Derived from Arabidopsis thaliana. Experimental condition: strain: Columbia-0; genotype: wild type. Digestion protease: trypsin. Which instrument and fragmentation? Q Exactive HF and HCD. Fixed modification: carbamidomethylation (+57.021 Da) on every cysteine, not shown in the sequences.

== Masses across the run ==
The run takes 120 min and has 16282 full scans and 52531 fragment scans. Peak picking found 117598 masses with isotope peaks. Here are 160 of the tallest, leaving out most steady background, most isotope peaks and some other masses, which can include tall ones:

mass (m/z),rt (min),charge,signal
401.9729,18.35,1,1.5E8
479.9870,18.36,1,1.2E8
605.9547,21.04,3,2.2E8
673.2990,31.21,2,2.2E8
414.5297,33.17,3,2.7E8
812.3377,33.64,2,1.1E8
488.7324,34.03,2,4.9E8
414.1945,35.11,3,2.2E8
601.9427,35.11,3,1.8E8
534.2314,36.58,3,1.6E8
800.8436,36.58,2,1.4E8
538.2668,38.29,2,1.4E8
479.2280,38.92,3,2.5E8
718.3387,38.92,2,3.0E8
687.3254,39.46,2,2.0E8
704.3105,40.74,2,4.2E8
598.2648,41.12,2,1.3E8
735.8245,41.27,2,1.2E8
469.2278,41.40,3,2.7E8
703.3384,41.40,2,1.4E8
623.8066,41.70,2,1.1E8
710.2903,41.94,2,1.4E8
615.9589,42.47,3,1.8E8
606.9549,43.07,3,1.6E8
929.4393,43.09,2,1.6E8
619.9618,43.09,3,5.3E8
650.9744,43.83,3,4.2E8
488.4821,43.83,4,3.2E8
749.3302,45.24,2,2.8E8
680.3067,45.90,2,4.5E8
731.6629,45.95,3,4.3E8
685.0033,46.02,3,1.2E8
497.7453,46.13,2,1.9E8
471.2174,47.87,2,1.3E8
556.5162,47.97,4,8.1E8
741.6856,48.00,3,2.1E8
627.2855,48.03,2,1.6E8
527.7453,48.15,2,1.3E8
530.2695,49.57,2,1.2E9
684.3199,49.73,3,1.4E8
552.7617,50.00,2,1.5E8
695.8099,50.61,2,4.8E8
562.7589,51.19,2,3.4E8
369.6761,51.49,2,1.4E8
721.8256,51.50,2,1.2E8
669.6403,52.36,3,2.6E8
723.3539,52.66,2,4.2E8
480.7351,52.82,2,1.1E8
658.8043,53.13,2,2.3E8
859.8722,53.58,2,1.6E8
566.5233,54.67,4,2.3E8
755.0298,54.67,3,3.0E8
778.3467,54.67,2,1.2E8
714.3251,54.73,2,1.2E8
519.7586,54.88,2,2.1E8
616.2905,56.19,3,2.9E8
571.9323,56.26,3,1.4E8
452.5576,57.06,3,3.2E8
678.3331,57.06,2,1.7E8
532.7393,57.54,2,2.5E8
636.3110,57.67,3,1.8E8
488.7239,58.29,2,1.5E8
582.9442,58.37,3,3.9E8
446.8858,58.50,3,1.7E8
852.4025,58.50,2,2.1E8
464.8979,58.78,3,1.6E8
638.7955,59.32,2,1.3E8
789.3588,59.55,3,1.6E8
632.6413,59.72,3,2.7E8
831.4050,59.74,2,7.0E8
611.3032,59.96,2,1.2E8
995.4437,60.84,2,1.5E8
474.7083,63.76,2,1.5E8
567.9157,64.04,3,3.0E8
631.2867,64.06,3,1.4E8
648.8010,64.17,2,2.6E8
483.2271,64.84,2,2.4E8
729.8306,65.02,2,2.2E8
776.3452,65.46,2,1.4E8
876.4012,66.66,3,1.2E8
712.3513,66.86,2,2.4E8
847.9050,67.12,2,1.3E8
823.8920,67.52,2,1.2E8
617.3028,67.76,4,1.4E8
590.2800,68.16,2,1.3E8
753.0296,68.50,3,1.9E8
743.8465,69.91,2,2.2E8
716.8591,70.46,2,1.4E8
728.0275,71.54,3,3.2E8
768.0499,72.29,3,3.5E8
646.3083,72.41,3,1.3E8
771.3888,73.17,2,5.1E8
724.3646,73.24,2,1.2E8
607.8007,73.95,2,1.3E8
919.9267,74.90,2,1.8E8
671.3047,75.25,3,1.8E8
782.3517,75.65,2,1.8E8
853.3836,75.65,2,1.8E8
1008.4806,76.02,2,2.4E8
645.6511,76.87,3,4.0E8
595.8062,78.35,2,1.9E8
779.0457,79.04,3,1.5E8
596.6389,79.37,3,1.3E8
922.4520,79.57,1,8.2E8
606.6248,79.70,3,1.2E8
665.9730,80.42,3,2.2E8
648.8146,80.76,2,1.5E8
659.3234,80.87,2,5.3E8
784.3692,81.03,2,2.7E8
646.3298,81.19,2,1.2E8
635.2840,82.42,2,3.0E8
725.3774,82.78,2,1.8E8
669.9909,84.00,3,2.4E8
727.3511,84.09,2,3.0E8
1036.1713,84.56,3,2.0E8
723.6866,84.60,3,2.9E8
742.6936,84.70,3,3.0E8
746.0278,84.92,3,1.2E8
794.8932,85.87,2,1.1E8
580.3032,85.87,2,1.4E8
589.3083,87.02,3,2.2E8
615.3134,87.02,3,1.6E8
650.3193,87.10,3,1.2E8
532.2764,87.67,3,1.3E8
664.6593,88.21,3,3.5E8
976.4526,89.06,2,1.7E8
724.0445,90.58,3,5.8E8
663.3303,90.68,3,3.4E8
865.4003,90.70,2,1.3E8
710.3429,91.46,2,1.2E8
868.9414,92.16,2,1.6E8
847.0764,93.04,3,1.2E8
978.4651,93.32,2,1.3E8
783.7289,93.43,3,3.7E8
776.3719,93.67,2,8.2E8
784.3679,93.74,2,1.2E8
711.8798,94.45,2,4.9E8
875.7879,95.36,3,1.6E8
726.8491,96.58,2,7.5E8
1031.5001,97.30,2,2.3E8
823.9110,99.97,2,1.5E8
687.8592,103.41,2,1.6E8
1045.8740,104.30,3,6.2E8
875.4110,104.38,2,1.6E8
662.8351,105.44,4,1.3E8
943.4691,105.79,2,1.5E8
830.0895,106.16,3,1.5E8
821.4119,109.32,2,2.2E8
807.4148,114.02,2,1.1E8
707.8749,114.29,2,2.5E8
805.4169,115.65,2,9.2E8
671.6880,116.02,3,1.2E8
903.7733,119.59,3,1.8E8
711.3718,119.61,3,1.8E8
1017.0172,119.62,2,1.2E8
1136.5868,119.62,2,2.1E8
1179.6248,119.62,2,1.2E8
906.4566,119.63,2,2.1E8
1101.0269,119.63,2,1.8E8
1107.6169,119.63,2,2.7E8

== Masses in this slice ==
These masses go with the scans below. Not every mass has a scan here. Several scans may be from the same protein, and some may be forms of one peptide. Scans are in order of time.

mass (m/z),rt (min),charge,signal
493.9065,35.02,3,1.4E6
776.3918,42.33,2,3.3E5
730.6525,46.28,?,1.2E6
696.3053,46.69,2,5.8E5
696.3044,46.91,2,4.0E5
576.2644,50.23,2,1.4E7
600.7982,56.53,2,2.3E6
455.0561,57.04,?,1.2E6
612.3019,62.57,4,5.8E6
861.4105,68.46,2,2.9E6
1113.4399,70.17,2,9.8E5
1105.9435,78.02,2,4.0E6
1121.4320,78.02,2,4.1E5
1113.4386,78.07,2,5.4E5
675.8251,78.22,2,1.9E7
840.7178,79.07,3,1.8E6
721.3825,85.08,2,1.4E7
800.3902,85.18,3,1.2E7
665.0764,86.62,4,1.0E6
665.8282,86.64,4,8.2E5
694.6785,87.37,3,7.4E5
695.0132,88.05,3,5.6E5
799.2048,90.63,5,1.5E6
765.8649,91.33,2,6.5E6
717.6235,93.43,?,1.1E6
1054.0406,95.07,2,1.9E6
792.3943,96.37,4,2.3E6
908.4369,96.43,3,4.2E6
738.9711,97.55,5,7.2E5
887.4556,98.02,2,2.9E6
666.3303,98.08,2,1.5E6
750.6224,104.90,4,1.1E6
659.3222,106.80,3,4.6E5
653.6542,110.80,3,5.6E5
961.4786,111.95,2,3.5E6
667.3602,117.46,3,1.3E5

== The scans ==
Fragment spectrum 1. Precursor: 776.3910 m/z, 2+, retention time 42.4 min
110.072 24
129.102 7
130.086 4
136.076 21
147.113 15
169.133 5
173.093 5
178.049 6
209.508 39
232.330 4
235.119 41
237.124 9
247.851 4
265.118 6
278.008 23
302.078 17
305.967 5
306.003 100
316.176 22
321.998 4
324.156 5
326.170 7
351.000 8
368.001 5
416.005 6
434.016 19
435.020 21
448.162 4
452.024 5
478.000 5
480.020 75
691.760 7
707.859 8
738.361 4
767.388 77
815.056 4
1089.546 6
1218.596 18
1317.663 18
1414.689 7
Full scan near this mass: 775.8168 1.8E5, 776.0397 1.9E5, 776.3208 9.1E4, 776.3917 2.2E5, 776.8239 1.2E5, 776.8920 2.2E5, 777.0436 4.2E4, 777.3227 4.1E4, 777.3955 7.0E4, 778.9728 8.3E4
Candidate sequences:
- HPVETTLENVQER (90%)
Protein: Alpha-mannosidase 2 (GMII, Q9LFR0)
Peak identities:
mz,ion
110.072,H immonium
235.119,b2
316.176,b3-H2O
324.156,b6-H2O++
326.170,internal PVE
707.859,y12++
767.388,precursor-H2O++
1089.546,y9
1218.596,y10
1317.663,y11
1414.689,y12

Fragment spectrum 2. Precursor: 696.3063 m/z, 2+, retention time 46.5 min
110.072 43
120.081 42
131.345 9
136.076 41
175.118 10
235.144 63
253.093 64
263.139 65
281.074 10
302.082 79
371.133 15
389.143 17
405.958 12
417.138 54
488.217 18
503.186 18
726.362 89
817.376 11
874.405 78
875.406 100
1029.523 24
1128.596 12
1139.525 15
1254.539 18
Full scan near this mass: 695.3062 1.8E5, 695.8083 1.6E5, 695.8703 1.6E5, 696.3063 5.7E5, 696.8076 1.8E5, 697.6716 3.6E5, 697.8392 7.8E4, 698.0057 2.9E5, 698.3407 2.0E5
Candidate sequences:
- HDSYYPPPEMR (99%)
Protein: Flowering locus K homology domain (FLK, Q9SR13)
Peak identities:
mz,ion
110.072,H immonium
136.076,Y immonium
175.118,y1
253.093,b2
503.186,b4
726.362,y6
1139.525,y9
1254.539,y10

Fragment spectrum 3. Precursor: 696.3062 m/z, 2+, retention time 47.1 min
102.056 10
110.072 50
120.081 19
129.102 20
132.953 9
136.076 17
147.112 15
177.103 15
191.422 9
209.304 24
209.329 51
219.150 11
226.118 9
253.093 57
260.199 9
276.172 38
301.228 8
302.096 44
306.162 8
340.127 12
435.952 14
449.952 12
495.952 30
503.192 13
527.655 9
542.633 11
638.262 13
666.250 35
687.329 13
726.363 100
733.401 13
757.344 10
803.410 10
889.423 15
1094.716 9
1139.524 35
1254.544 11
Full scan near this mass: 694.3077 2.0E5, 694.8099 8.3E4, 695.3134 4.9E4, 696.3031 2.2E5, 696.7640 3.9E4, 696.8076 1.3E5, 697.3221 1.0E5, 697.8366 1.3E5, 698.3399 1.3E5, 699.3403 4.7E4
Same precursor as scan 2. The peaks in common include that scan's b2, b4, y6, y9 and y10.
Candidate sequences:
- HDSYYPPPEMR (99%)
Protein: Flowering locus K homology domain (FLK, Q9SR13)
Peak identities:
mz,ion
102.056,E immonium
110.072,H immonium
136.076,Y immonium
253.093,b2
306.162,y2
340.127,b3
503.192,b4
638.262,a5
666.250,b5
726.363,y6
889.423,y7
1139.524,y9
1254.544,y10

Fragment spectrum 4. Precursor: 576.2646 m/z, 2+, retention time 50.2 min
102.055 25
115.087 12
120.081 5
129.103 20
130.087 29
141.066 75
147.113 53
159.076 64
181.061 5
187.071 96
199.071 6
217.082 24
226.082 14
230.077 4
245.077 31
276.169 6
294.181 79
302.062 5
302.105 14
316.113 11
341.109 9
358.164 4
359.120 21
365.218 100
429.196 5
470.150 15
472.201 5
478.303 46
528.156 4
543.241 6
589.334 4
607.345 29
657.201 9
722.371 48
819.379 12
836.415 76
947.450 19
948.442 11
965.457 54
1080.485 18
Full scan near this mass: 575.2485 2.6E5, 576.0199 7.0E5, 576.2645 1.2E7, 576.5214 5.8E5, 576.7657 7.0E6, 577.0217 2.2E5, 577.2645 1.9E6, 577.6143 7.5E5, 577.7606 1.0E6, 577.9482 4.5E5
Candidate sequences:
- ADENDEIAFK (99%)
Protein: hypothetical protein (AT9943_LOCUS16453, A0A7G2F6V5)
Peak identities:
mz,ion
102.055,E immonium
120.081,F immonium
129.103,y1-H2O
130.087,y1-NH3
147.113,y1
159.076,a2
187.071,b2
217.082,internal DE-CO
230.077,internal ND
245.077,internal DE
276.169,y2-H2O
294.181,y2
316.113,b3
341.109,internal DEN-H2O
358.164,internal DEI
359.120,internal DEN
365.218,y3
429.196,internal DEIA
472.201,internal NDEI
478.303,y4
528.156,b5-NH3
589.334,y5-H2O
607.345,y5
657.201,b6-NH3
722.371,y6
836.415,y7
947.450,y8-H2O
965.457,y8
1080.485,y9

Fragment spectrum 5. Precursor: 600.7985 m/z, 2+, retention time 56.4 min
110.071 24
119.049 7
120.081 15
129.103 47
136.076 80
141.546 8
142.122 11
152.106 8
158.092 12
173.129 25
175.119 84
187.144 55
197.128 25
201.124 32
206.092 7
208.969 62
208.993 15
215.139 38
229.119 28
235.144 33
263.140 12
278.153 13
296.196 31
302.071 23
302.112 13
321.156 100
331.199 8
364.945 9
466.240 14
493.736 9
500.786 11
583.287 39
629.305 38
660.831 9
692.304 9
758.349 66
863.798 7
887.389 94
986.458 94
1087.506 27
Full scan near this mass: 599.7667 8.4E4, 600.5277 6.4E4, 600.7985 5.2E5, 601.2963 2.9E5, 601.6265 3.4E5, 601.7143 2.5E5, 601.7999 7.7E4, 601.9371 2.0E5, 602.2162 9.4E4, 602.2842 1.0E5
Candidate sequences:
- LTVEEYYQR (99%)
Protein: Alpha-mannosidase 2 (GMII, Q9LFR0)
Peak identities:
mz,ion
136.076,Y immonium
158.092,y1-NH3
173.129,internal TV-CO
175.119,y1
187.144,a2
197.128,b2-H2O
201.124,internal TV
215.139,b2
229.119,internal VE
296.196,b3-H2O
466.240,y3
493.736,y7++
629.305,y4
758.349,y5
887.389,y6
986.458,y7
1087.506,y8

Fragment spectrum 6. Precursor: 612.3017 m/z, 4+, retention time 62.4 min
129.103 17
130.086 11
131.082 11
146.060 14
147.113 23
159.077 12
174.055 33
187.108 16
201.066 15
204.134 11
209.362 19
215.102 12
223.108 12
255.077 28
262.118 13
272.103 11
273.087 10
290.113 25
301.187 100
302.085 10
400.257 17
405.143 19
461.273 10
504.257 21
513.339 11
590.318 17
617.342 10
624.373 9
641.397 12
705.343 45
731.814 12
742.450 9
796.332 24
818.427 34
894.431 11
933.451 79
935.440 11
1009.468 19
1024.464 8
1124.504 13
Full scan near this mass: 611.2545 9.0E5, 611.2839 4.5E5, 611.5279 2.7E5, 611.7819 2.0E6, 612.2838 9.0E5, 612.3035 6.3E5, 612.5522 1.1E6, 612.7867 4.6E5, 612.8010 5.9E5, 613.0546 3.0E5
Candidate sequences:
- VSEKDSEKGEEDEELTQLVPGK (90%)
Protein: GDP-fucose transporter 1 (GFT1, Q84L08)
Peak identities:
mz,ion
129.103,y1-H2O
130.086,y1-NH3
147.113,y1
187.108,b2
204.134,y2
301.187,y3
400.257,y4
513.339,y5
624.373,y6-NH3
641.397,y6
731.814,b13++
742.450,y7
796.332,b14++

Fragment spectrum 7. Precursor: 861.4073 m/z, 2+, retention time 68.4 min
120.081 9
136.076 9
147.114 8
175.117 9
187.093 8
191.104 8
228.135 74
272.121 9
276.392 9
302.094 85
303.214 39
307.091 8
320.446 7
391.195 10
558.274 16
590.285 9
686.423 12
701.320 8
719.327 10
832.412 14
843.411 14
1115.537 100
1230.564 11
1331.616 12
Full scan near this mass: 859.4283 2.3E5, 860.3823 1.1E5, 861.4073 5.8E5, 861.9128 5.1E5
Candidate sequences:
- INYTDPWIEGDDKR (99%)
Protein: Outer envelope protein 80, chloroplastic (OEP80, Q9C5J8)
Peak identities:
mz,ion
136.076,Y immonium
175.117,y1
228.135,b2
302.094,internal EGD
303.214,y2
391.195,b3
558.274,y9++
590.285,y5
701.320,y6-H2O
719.327,y6
832.412,y7
1115.537,y9
1230.564,y10
1331.616,y11

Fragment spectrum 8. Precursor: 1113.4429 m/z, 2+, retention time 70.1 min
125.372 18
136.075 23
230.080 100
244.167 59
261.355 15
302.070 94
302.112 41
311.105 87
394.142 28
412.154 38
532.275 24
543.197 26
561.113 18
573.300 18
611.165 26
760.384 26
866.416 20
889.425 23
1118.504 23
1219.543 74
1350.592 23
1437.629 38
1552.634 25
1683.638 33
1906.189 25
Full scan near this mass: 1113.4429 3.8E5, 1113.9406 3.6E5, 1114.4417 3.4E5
Candidate sequences:
- YM(ox)TMMDSMTNDELDSSNPK (99%)
Protein: Signal recognition particle subunit SRP54 3 (SRP-54C, P49967)
Peak identities:
mz,ion
136.075,Y immonium
244.167,y2
311.105,b2
394.142,b3-H2O
412.154,b3
532.275,y5
543.197,b4
760.384,y7
889.425,y8
1118.504,y10
1219.543,y11
1350.592,y12
1437.629,y13
1552.634,y14

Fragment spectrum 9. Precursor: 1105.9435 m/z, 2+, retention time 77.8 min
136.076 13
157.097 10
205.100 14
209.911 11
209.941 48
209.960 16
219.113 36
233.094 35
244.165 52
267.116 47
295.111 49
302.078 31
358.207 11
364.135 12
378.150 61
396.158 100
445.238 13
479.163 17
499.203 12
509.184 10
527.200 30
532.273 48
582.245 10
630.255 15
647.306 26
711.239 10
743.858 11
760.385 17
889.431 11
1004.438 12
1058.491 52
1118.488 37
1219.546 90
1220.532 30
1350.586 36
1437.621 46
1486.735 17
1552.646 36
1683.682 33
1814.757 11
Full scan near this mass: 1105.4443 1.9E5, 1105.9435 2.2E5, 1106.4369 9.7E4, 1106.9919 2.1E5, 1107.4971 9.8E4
Candidate sequences:
- YMTMMDSMTNDELDSSNPK as its M+1 isotope (99%)
Protein: Signal recognition particle subunit SRP54 3 (SRP-54C, P49967)
Peak identities:
mz,ion
136.076,Y immonium
205.100,internal MT-CO
233.094,internal MT
244.165,y2
267.116,a2
295.111,b2
358.207,y3
364.135,internal MTM
378.150,b3-H2O
396.158,b3
445.238,y4
479.163,internal TMMD
499.203,a4
509.184,b4-H2O
527.200,b4
532.273,y5
647.306,y6
760.385,y7
889.431,y8
1004.438,y9
1118.488,y10
1219.546,y11
1350.586,y12
1437.621,y13
1552.646,y14
1683.682,y15

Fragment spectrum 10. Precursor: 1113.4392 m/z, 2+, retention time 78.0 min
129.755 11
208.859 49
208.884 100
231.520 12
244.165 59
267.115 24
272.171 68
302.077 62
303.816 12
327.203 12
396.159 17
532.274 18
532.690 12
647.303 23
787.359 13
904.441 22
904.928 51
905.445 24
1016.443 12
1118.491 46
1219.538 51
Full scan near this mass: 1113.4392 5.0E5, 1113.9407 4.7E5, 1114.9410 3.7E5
The same precursor as scan 8, but 8 min later. A modification may sit on another residue here, which would move the fragments between the two sites. The peaks in common include scan 8's y2, y5, y10 and y11.
Candidate sequences:
- YMTMM(ox)DSMTNDELDSSNPK (50%)
- YMTM(ox)MDSMTNDELDSSNPK (30%)
- YMTMMDSM(ox)TNDELDSSNPK (5%)
Protein: Signal recognition particle subunit SRP54 3 (SRP-54C, P49967)
Peak identities for the leading candidate:
mz,ion
244.165,y2
267.115,a2
396.159,b3
532.274,y5
647.303,y6
1118.491,y10
1219.538,y11

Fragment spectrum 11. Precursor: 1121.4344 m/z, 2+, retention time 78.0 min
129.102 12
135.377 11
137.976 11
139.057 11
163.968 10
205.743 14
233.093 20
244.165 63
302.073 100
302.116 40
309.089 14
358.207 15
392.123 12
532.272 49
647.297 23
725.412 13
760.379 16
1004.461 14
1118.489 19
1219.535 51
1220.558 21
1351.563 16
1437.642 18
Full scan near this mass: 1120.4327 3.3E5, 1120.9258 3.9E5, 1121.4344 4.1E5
Candidate sequences:
- YMTM(ox)M(ox)DSMTNDELDSSNPK (30%)
- YM(ox)TM(ox)MDSMTNDELDSSNPK (25%)
- YM(ox)TMM(ox)DSMTNDELDSSNPK (25%)
- YMTM(ox)MDSM(ox)TNDELDSSNPK (5%)
Protein: Signal recognition particle subunit SRP54 3 (SRP-54C, P49967)
Peak identities for the leading candidate:
mz,ion
129.102,y1-H2O
233.093,internal MT
244.165,y2
358.207,y3
532.272,y5
647.297,y6
760.379,y7
1004.461,y9
1118.489,y10
1219.535,y11

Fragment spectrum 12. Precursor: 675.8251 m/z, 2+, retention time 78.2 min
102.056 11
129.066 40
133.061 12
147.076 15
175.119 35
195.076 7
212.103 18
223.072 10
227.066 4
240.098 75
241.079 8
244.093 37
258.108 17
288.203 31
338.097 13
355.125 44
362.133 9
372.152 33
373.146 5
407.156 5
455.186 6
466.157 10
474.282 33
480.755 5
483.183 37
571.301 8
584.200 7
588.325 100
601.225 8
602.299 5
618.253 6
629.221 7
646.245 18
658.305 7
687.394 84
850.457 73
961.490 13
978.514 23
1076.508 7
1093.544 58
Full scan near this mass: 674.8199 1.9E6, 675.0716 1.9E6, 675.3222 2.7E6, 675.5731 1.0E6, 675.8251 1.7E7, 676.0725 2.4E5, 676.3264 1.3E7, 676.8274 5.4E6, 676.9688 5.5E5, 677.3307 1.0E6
Candidate sequences:
- EQDQYVNWLR (99%)
Protein: Mitochondrial glycoprotein family protein (At2g41600, A0A1P8AZU6)
Peak identities:
mz,ion
102.056,a1
175.119,y1
240.098,b2-H2O
241.079,b2-NH3
244.093,internal QD
258.108,b2
288.203,y2
355.125,b3-H2O
372.152,internal QDQ
407.156,internal DQY
474.282,y3
483.183,b4-H2O
571.301,y4-NH3
588.325,y4
602.299,y9-H2O++
646.245,b5-H2O
687.394,y5
850.457,y6
961.490,y7-NH3
978.514,y7
1076.508,y8-NH3
1093.544,y8

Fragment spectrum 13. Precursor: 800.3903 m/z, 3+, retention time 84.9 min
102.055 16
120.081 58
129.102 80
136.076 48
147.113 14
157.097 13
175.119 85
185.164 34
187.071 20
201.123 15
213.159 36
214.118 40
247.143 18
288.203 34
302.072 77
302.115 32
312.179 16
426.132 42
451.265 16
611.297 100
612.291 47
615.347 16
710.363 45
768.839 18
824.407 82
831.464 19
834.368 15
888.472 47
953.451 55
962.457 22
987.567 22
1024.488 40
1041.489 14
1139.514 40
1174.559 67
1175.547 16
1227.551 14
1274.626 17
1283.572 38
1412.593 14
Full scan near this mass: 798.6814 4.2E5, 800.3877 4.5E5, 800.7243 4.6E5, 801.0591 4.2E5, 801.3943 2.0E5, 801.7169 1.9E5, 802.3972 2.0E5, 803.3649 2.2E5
Candidate sequences:
- ALKLEEFGVEGSDAENVCYLR (99%)
Protein: Monodehydroascorbate reductase 4, peroxisomal (MDAR4, Q9LK94)
Peak identities:
mz,ion
102.055,E immonium
120.081,F immonium
129.102,internal GV-CO
136.076,Y immonium
157.097,internal GV
175.119,y1
187.071,internal EG
214.118,internal NV
288.203,y2
451.265,y3
611.297,y4
710.363,y5
824.407,y6
831.464,b7
888.472,b8
953.451,y7
1024.488,y8
1139.514,y9
1283.572,y11
1412.593,y12

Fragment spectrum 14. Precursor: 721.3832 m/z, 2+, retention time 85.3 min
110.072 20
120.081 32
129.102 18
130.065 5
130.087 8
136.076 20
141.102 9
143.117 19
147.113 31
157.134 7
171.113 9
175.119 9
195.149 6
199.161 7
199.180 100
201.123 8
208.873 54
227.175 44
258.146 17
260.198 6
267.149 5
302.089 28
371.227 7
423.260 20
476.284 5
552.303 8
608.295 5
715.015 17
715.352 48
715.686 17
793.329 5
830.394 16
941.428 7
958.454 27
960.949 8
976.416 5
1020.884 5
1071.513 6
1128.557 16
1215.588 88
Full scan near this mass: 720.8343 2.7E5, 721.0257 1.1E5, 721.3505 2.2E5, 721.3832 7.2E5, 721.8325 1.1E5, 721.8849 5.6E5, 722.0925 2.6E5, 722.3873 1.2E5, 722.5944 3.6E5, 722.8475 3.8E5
Candidate sequences:
- LLSGLQDYEYLK (99%)
Protein: F27F5.22 (Q9MAJ5)
Peak identities:
mz,ion
129.102,y1-H2O
130.087,y1-NH3
136.076,Y immonium
143.117,internal GL-CO
147.113,y1
171.113,internal GL
199.180,a2
201.123,internal LS
227.175,b2
258.146,internal LSG
260.198,y2
371.227,b4
423.260,y3
552.303,y4
608.295,y10++
830.394,y6
941.428,y7-NH3
958.454,y7
1128.557,y9
1215.588,y10

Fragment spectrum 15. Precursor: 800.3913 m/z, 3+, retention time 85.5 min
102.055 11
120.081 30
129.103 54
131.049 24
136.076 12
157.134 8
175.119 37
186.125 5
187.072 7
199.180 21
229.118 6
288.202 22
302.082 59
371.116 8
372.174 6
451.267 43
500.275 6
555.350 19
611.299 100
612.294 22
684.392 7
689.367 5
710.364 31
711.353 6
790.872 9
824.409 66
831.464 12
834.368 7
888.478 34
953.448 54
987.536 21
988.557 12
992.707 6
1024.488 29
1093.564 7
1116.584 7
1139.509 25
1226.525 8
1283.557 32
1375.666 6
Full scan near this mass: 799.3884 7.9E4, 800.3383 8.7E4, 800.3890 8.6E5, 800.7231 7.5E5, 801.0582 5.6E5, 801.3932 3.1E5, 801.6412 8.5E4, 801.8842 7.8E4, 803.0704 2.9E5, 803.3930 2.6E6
Same precursor as scan 13. The peaks in common include that scan's y3, y4, y5, y6, y7, y8, y9 and y11.
Candidate sequences:
- ALKLEEFGVEGSDAENVCYLR (99%)
Protein: Monodehydroascorbate reductase 4, peroxisomal (MDAR4, Q9LK94)
Peak identities:
mz,ion
102.055,E immonium
120.081,F immonium
136.076,Y immonium
157.134,a2
175.119,y1
187.072,internal EG
229.118,internal VE
288.202,y2
372.174,internal LEE
451.267,y3
555.350,b5
611.299,y4
684.392,b6
710.364,y5
824.409,y6
831.464,b7
888.478,b8
953.448,y7
987.536,b9
1024.488,y8
1116.584,b10
1139.509,y9
1226.525,y10
1283.557,y11
1375.666,b13

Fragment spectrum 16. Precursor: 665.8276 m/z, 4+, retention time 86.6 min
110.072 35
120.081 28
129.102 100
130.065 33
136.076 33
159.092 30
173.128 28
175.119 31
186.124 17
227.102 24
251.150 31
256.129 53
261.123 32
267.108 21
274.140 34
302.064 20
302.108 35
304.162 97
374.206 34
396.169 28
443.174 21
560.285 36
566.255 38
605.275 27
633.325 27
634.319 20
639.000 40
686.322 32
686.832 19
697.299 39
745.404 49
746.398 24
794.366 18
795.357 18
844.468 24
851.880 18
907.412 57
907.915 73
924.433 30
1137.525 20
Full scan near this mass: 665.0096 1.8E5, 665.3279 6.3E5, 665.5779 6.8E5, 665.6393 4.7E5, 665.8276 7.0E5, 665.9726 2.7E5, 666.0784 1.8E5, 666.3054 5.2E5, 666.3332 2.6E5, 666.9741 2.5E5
Candidate sequences:
- GKPYLWVPESEPHNVNIMFDER as its M+3 isotope (99%)
Protein: DUF2470 domain-containing protein (At3g04020, F4J2F8)
Peak identities:
mz,ion
110.072,H immonium
120.081,F immonium
136.076,Y immonium
159.092,W immonium
175.119,y1
186.124,b2
227.102,internal PE
261.123,internal PY
304.162,y2
374.206,internal PYL
443.174,internal PESE
560.285,internal PYLW
566.255,y4
605.275,y15+++
686.322,y11++
697.299,y5
745.404,b6
794.366,y13++
844.468,b7
907.412,y15++
907.915,y15++ 13C
924.433,y7
1137.525,y9

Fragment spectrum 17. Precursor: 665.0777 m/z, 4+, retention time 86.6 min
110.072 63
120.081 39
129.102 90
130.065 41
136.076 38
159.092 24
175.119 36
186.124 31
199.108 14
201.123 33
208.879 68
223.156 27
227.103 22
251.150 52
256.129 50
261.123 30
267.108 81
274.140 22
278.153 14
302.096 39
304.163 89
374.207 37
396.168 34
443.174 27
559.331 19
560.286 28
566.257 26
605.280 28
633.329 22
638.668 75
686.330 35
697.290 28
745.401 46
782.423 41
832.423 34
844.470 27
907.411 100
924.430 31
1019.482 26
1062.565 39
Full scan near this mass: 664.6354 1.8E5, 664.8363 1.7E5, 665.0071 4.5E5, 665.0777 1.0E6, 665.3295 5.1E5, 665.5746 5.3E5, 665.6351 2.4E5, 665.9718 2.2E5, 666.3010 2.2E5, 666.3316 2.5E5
Candidate sequences:
- GKPYLWVPESEPHNVNIMFDER (90%)
Protein: DUF2470 domain-containing protein (At3g04020, F4J2F8)
Peak identities:
mz,ion
110.072,H immonium
120.081,F immonium
136.076,Y immonium
159.092,W immonium
175.119,y1
186.124,b2
199.108,internal PE-CO
227.103,internal PE
261.123,internal PY
304.163,y2
374.207,internal PYL
559.331,b5
560.286,internal PYLW
566.257,y4
605.280,y15+++
686.330,y11++
697.290,y5
745.401,b6
844.470,b7
907.411,y15++
924.430,y7

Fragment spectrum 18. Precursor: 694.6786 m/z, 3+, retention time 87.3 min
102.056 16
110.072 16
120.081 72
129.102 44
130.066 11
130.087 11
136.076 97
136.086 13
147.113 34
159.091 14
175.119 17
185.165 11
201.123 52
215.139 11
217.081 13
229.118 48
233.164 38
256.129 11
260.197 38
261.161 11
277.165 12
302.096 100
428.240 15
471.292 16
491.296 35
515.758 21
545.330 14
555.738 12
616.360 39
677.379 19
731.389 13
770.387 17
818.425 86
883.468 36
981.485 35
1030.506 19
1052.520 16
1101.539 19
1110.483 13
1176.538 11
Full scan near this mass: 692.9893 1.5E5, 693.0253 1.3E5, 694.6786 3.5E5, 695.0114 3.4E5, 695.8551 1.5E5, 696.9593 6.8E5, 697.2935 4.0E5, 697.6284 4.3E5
Candidate sequences:
- VEAYHGLLM(ox)AYSDAGLDLK (99%)
Protein: Uncharacterized protein (At3g53560, A0A384KTJ9)
Peak identities:
mz,ion
102.056,E immonium
110.072,H immonium
129.102,y1-H2O
130.087,y1-NH3
136.076,Y immonium
147.113,y1
201.123,a2
229.118,b2
260.197,y2
515.758,b9++
545.330,y5
616.360,y6
731.389,y7
770.387,b7
818.425,y8
883.468,b8
981.485,y9
1030.506,b9
1052.520,y10
1101.539,b10

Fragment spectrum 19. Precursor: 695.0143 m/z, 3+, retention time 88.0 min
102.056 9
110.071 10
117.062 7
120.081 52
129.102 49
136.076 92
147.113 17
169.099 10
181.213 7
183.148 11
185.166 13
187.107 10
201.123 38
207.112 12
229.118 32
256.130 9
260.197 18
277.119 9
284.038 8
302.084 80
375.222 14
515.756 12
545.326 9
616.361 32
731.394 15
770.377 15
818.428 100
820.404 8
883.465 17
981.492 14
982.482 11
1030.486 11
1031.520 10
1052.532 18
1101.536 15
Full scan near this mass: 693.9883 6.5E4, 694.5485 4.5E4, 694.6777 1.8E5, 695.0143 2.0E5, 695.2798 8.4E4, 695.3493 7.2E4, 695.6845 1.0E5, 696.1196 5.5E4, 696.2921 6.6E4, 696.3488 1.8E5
Candidate sequences:
- VEAYHGLLM(ox)AYSDAGLDLK as its M+1 isotope (99%)
Protein: Uncharacterized protein (At3g53560, A0A384KTJ9)
Peak identities:
mz,ion
102.056,E immonium
110.071,H immonium
129.102,y1-H2O
136.076,Y immonium
147.113,y1
201.123,a2
229.118,b2
260.197,y2
375.222,y3
515.756,b9++
545.326,y5
616.361,y6
731.394,y7
770.377,b7
818.428,y8
883.465,b8
981.492,y9
1030.486,b9
1052.532,y10
1101.536,b10

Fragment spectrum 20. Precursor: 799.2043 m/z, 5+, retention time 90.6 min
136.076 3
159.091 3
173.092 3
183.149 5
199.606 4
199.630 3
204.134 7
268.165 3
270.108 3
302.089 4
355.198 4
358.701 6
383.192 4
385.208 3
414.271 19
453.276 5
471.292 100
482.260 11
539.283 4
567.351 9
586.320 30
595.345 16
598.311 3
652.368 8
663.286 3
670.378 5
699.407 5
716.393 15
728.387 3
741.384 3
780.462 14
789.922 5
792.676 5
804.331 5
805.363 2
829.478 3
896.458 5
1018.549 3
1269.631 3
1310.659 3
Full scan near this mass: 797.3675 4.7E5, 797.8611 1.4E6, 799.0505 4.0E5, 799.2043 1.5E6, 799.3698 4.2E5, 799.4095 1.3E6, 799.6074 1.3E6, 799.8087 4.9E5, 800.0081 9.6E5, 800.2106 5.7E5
Candidate sequences:
- RRIPDLHQNTSIGSTDITDTWEPTEEGLLPLETTR (60%)
Protein: DNA/RNA-binding protein Alba-like domain-containing protein (AN1_LOCUS6637, A0A654EPD5), if the peptide is right
Peak identities:
mz,ion
159.091,W immonium
358.701,y6++
716.393,y6
728.387,y13++
829.478,y7
896.458,b16++

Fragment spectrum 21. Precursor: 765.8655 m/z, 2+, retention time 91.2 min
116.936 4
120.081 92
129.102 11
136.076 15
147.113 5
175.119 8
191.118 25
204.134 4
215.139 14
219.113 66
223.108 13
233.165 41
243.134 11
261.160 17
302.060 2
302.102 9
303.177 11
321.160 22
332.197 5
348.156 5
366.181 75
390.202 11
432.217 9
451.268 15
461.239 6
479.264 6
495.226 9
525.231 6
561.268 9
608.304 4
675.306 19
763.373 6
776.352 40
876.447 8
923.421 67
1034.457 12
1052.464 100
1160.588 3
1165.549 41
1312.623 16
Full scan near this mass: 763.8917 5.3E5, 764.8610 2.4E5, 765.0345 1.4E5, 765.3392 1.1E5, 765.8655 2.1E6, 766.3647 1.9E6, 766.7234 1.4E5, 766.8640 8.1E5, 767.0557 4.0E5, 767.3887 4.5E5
Candidate sequences:
- FAFIEFTNEEGAR (99%)
Protein: Polyadenylate-binding protein-interacting protein 10 (CID10, Q9SG10)
Peak identities:
mz,ion
120.081,F immonium
175.119,y1
191.118,a2
215.139,internal IE-CO
219.113,b2
233.165,internal FI-CO
243.134,internal IE
261.160,internal FI
303.177,y3
332.197,internal AFI
366.181,b3
390.202,internal FIE
432.217,y4
451.268,a4
461.239,internal AFIE
479.264,b4
561.268,y5
608.304,b5
675.306,y6
776.352,y7
923.421,y8
1034.457,y9-H2O
1052.464,y9
1165.549,y10
1312.623,y11

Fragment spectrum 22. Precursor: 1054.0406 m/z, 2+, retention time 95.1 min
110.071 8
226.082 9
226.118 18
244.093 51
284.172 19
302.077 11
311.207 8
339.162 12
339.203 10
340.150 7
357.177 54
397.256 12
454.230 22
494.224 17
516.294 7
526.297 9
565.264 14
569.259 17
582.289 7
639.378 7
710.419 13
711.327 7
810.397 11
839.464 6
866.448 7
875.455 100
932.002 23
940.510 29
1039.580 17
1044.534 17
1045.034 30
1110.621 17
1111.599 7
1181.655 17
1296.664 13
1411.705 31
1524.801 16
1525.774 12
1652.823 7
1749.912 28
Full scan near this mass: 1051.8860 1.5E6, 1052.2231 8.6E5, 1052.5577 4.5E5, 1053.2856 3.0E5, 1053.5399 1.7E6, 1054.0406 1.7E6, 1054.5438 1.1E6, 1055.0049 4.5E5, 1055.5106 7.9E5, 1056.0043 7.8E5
Candidate sequences:
- QDLPGALDDAAVTEALELHK as its M+1 isotope (99%)
Protein: ADP-ribosylation factor 3 (ARF3, P40940)
Peak identities:
mz,ion
110.071,H immonium
226.082,b2-H2O
226.118,internal PGA
244.093,b2
284.172,y2
339.203,internal LPGA
340.150,b3-NH3
357.177,b3
397.256,y3
454.230,b4
494.224,b5-NH3
526.297,y4
565.264,b6-NH3
569.259,internal PGALDD
582.289,b6
639.378,y5
710.419,y6
810.397,b8
839.464,y7
866.448,y17-H2O++
875.455,y17++
932.002,y18++
940.510,y8
1039.580,y9
1044.534,precursor-H2O++
1045.034,precursor-NH3++
1110.621,y10
1181.655,y11
1411.705,y13
1524.801,y14
1749.912,y17

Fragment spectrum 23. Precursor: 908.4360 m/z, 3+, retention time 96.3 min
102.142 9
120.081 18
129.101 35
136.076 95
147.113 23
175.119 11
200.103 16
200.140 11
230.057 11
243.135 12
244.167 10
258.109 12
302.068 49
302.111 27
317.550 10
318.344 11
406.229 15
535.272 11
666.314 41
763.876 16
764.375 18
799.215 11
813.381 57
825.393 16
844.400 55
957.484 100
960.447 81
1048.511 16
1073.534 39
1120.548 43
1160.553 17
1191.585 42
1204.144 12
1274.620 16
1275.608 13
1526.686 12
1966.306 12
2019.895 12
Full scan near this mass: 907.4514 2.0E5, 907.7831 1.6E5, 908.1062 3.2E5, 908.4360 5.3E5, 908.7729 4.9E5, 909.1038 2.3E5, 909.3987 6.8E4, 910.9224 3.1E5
Candidate sequences:
- KVSAEEAEIYAQENSLFFMETSAK as its M+1 isotope (99%)
Protein: Ras-related protein RABF2a (RABF2A, P31582)
Peak identities:
mz,ion
120.081,F immonium
129.101,y1-H2O
136.076,Y immonium
147.113,y1
200.103,internal AQ
200.140,y2-H2O
243.135,internal EI
258.109,internal QE
406.229,y4
535.272,y5
666.314,y6
813.381,y7
825.393,b15++
844.400,b8
957.484,b9
960.447,y8
1073.534,y9
1120.548,b10
1160.553,y10
1191.585,b11
1274.620,y11

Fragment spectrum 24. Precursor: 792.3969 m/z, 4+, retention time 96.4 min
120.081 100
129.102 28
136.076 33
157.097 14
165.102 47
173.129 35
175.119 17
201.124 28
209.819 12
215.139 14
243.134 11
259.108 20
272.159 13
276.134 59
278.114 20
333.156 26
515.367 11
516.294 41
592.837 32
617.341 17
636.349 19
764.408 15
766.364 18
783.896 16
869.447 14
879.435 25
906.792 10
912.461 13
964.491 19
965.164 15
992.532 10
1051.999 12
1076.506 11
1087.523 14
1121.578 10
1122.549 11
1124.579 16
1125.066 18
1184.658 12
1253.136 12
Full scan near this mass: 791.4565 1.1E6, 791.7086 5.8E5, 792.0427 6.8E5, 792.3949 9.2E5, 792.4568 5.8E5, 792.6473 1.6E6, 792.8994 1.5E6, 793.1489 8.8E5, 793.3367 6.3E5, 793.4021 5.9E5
Candidate sequences:
- FQGVETGSLGDFKLDWDSPESQDIVLKR (90%)
Protein: Mitochondrial glycoprotein family protein (At2g41600, A0A1P8AZU6)
Peak identities:
mz,ion
120.081,F immonium
129.102,internal GV-CO
157.097,internal GV
173.129,internal SL-CO
175.119,y1
201.124,internal SL
259.108,b2-NH3
276.134,b2
333.156,b3
515.367,y4
592.837,y10++
636.349,y11++
869.447,y23+++
912.461,y24+++
964.491,y26+++
1087.523,y18-NH3++
1124.579,y19++
1184.658,y10
1253.136,y22++

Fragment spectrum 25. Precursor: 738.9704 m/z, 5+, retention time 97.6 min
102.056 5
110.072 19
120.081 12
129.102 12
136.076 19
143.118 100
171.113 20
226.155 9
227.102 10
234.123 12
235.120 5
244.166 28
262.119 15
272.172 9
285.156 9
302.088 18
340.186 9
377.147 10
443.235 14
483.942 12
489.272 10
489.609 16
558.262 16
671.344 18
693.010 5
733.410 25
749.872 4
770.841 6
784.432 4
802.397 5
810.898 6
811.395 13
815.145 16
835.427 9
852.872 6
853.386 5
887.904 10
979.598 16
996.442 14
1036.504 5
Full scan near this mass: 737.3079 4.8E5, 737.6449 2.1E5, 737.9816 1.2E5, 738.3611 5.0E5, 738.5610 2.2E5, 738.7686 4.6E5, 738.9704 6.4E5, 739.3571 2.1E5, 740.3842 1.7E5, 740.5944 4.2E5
Candidate sequences: none found

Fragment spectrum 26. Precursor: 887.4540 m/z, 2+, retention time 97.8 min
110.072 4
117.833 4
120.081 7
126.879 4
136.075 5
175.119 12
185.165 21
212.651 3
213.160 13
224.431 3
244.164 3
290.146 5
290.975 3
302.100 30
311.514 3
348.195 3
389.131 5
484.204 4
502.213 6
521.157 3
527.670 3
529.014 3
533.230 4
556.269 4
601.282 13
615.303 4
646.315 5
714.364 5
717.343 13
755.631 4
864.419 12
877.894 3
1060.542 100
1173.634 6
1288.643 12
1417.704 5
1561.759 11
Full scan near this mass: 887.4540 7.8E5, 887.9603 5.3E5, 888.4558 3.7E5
Candidate sequences:
- VLGSEDLPVFALQDDR (99%)
Protein: Flowering locus K homology domain (FLK, Q9SR13)
Peak identities:
mz,ion
120.081,F immonium
175.119,y1
185.165,a2
213.160,b2
290.146,y2
389.131,internal GSED
533.230,y4
601.282,b6
646.315,y5
714.364,b7
864.419,y7
1060.542,y9
1173.634,y10
1288.643,y11
1417.704,y12
1561.759,y14

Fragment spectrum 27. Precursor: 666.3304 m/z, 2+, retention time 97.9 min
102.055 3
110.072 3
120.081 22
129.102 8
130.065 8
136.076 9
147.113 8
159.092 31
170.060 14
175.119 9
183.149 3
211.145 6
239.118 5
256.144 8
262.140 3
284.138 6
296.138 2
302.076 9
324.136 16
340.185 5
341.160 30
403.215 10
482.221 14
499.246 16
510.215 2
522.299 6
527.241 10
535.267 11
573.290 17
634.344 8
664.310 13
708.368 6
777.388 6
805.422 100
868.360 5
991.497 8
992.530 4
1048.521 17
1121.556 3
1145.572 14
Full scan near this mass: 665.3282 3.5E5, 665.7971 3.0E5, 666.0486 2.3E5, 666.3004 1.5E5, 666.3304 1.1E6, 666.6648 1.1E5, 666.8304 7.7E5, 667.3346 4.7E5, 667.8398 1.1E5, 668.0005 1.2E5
Candidate sequences:
- WPGWPGETVFR (99%)
Protein: Flowering locus K homology domain (FLK, Q9SR13)
Peak identities:
mz,ion
102.055,E immonium
120.081,F immonium
159.092,W immonium
175.119,y1
256.144,a2
284.138,b2
341.160,b3
403.215,y7++
499.246,a4
522.299,y4
527.241,b4
573.290,y10++
708.368,y6
805.422,y7
991.497,y8
1048.521,y9
1145.572,y10

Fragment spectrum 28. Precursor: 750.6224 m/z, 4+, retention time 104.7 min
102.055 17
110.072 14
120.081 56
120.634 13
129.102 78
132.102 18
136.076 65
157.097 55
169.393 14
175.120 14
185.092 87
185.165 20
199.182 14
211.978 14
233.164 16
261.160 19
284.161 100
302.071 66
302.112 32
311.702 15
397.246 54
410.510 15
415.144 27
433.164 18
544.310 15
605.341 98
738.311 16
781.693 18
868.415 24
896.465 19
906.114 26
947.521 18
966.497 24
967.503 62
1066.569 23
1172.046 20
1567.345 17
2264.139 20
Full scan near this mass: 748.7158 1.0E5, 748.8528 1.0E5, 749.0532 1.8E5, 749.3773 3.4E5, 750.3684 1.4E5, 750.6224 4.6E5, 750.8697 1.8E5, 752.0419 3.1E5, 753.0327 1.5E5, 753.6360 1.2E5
Candidate sequences:
- SPVIFIGTGEHM(ox)DEFEVFDVKPFVSR as its M+1 isotope (90%)
Protein: Signal recognition particle subunit SRP54 3 (SRP-54C, P49967) (or a close relative)
Peak identities:
mz,ion
102.055,E immonium
110.072,H immonium
120.081,F immonium
157.097,a2
175.120,y1
185.092,b2
233.164,internal IF-CO
261.160,internal IF
284.161,b3
397.246,b4
544.310,b5
605.341,y5
947.521,y8

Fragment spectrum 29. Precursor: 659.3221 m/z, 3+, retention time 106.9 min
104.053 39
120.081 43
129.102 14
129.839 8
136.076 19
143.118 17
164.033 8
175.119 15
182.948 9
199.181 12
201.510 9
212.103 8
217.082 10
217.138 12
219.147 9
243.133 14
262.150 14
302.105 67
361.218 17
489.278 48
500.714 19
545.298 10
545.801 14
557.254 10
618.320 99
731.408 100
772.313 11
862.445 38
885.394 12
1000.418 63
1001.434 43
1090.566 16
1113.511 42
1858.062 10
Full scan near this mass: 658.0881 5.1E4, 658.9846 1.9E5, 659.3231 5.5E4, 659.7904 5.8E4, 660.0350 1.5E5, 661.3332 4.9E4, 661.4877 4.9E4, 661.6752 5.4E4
Candidate sequences:
- VM(ox)DHCLIDLMLEQVSR as its M+1 isotope (98%)
Protein: Myb/SANT-like DNA-binding domain protein (At2g24960, Q9SK37)
Peak identities:
mz,ion
104.053,M immonium
175.119,y1
243.133,internal LE
262.150,y2
361.218,y3
489.278,y4
500.714,b8++
557.254,b9++
618.320,y5
731.408,y6
772.313,b6
862.445,y7
885.394,b7
1000.418,b8
1090.566,y9
1113.511,b9

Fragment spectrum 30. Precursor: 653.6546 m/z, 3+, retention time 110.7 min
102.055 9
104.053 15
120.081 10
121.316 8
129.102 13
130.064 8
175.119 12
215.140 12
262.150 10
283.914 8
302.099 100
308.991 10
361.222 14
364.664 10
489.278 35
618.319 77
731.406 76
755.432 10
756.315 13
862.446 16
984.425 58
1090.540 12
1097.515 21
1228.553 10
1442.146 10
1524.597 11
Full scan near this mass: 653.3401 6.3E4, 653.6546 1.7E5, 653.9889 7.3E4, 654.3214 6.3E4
Candidate sequences:
- VMDHCLIDLMLEQVSR (99%)
Protein: Myb/SANT-like DNA-binding domain protein (At2g24960, Q9SK37)
Peak identities:
mz,ion
102.055,E immonium
104.053,M immonium
175.119,y1
262.150,y2
361.222,y3
489.278,y4
618.319,y5
731.406,y6
756.315,b6
862.446,y7
984.425,b8
1090.540,y9
1097.515,b9
1228.553,b10

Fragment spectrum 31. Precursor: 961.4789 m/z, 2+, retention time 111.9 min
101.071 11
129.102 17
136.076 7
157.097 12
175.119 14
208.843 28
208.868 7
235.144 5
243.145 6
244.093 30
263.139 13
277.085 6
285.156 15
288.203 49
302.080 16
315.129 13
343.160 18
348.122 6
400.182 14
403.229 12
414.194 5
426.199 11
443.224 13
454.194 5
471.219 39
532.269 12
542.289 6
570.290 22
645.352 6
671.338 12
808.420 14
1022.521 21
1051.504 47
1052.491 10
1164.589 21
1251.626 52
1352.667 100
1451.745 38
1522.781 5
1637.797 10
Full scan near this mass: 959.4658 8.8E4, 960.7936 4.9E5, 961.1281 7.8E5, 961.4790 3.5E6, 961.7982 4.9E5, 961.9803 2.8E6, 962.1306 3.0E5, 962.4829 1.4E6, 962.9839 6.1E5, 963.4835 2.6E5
Candidate sequences:
- GVQDAVTSINEYLEDIR (99%)
Protein: DNA repair REX1-B protein (A0MFD8)
Peak identities:
mz,ion
101.071,Q immonium
129.102,a2
136.076,Y immonium
157.097,b2
175.119,y1
244.093,internal QD
285.156,b3
288.203,y2
315.129,internal QDA
343.160,internal VQD
400.182,b4
403.229,y3
443.224,a5
454.194,b5-NH3
471.219,b5
532.269,y4
570.290,b6
645.352,y5
671.338,b7
808.420,y6
1051.504,y8
1164.589,y9
1251.626,y10
1352.667,y11
1451.745,y12
1522.781,y13
1637.797,y14

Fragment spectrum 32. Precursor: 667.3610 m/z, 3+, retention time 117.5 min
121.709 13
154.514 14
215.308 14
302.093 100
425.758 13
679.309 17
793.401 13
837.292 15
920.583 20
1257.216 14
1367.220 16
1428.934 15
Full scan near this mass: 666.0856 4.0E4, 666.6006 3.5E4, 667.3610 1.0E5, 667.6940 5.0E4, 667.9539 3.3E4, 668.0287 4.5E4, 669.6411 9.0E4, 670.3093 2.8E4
Candidate sequences:
- DFRPYLCQGIIYTLLK (60%)
Protein: Uncharacterized protein (At3g53560, A0A384KTJ9), if the peptide is right
Peak identities:
mz,ion
679.309,b5
920.583,y8

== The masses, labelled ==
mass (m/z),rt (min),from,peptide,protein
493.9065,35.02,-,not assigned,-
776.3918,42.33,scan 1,HPVETTLENVQER,GMII
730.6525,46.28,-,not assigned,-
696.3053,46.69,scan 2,HDSYYPPPEMR,FLK
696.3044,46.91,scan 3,HDSYYPPPEMR,FLK
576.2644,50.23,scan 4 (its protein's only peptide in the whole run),ADENDEIAFK,hypothetical protein (A0A7G2F6V5) (rests on one peptide)
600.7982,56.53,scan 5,LTVEEYYQR,GMII
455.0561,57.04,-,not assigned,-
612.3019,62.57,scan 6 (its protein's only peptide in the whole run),VSEKDSEKGEEDEELTQLVPGK,GFT1 (rests on one peptide)
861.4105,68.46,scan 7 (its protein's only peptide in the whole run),INYTDPWIEGDDKR,OEP80 (rests on one peptide)
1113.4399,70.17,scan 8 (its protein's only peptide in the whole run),YM(ox)TMMDSMTNDELDSSNPK,SRP-54C (rests on one peptide)
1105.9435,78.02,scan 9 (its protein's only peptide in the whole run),YMTMMDSMTNDELDSSNPK as its M+1 isotope,SRP-54C (rests on one peptide)
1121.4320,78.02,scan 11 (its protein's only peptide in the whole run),YMTM(ox)M(ox)DSMTNDELDSSNPK (site uncertain),SRP-54C (rests on one peptide)
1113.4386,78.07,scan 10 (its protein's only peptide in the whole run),YMTMM(ox)DSMTNDELDSSNPK (site uncertain),SRP-54C (rests on one peptide)
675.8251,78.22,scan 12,EQDQYVNWLR,Mitochondrial glycoprotein family protein (A0A1P8AZU6)
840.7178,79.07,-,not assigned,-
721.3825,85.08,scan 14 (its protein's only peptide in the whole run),LLSGLQDYEYLK,F27F5.22 (Q9MAJ5) (rests on one peptide)
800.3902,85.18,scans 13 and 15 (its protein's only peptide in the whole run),ALKLEEFGVEGSDAENVCYLR,MDAR4 (rests on one peptide)
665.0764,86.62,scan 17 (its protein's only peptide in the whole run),GKPYLWVPESEPHNVNIMFDER,DUF2470 domain-containing protein (F4J2F8) (rests on one peptide)
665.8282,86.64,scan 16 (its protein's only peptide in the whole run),GKPYLWVPESEPHNVNIMFDER as its M+3 isotope,DUF2470 domain-containing protein (F4J2F8) (rests on one peptide)
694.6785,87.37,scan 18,VEAYHGLLM(ox)AYSDAGLDLK,Uncharacterized protein (A0A384KTJ9)
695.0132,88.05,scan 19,VEAYHGLLM(ox)AYSDAGLDLK as its M+1 isotope,Uncharacterized protein (A0A384KTJ9)
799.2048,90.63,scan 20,RRIPDLHQNTSIGSTDITDTWEPTEEGLLPLETTR (uncertain),"DNA/RNA-binding protein Alba-like domain-containing protein (A0A654EPD5), if the peptide is right"
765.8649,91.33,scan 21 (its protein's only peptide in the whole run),FAFIEFTNEEGAR,CID10 (rests on one peptide)
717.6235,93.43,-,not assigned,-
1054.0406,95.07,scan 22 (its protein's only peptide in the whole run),QDLPGALDDAAVTEALELHK as its M+1 isotope,ARF3 (rests on one peptide)
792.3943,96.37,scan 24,FQGVETGSLGDFKLDWDSPESQDIVLKR,Mitochondrial glycoprotein family protein (A0A1P8AZU6)
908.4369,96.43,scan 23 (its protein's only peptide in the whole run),KVSAEEAEIYAQENSLFFMETSAK as its M+1 isotope,RABF2A (rests on one peptide)
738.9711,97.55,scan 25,not assigned,-
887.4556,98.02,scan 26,VLGSEDLPVFALQDDR,FLK
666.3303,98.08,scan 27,WPGWPGETVFR,FLK
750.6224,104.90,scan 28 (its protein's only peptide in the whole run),SPVIFIGTGEHM(ox)DEFEVFDVKPFVSR as its M+1 isotope,SRP-54C (or a close relative) (rests on one peptide)
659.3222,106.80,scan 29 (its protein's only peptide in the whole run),VM(ox)DHCLIDLMLEQVSR as its M+1 isotope,Myb/SANT-like DNA-binding domain protein (Q9SK37) (rests on one peptide)
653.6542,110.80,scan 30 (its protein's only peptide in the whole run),VMDHCLIDLMLEQVSR,Myb/SANT-like DNA-binding domain protein (Q9SK37) (rests on one peptide)
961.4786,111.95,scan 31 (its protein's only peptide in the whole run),GVQDAVTSINEYLEDIR,DNA repair REX1-B protein (A0MFD8) (rests on one peptide)
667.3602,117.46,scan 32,DFRPYLCQGIIYTLLK (uncertain),"Uncharacterized protein (A0A384KTJ9), if the peptide is right"

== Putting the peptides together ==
- Scans 1 and 5: 2 peptides of Alpha-mannosidase 2 (GMII, Q9LFR0). These scans cover residues 169-177 and 375-387 of its 1173 residues.
- Scans 2, 3, 26 and 27: 3 peptides of Flowering locus K homology domain (FLK, Q9SR13). These scans cover residues 180-190, 312-327 and 412-422 of its 577 residues.
- Scans 8, 9, 10, 11 and 28: 2 peptides of Signal recognition particle subunit SRP54 3 (SRP-54C, P49967). These scans cover residues 268-293 and 376-394 of its 495 residues. 1 of the peptides could also come from a close relative.
- Scans 12 and 24: 2 peptides of Mitochondrial glycoprotein family protein (At2g41600, A0A1P8AZU6). These scans cover residues 60-87 and 209-218 of its 230 residues.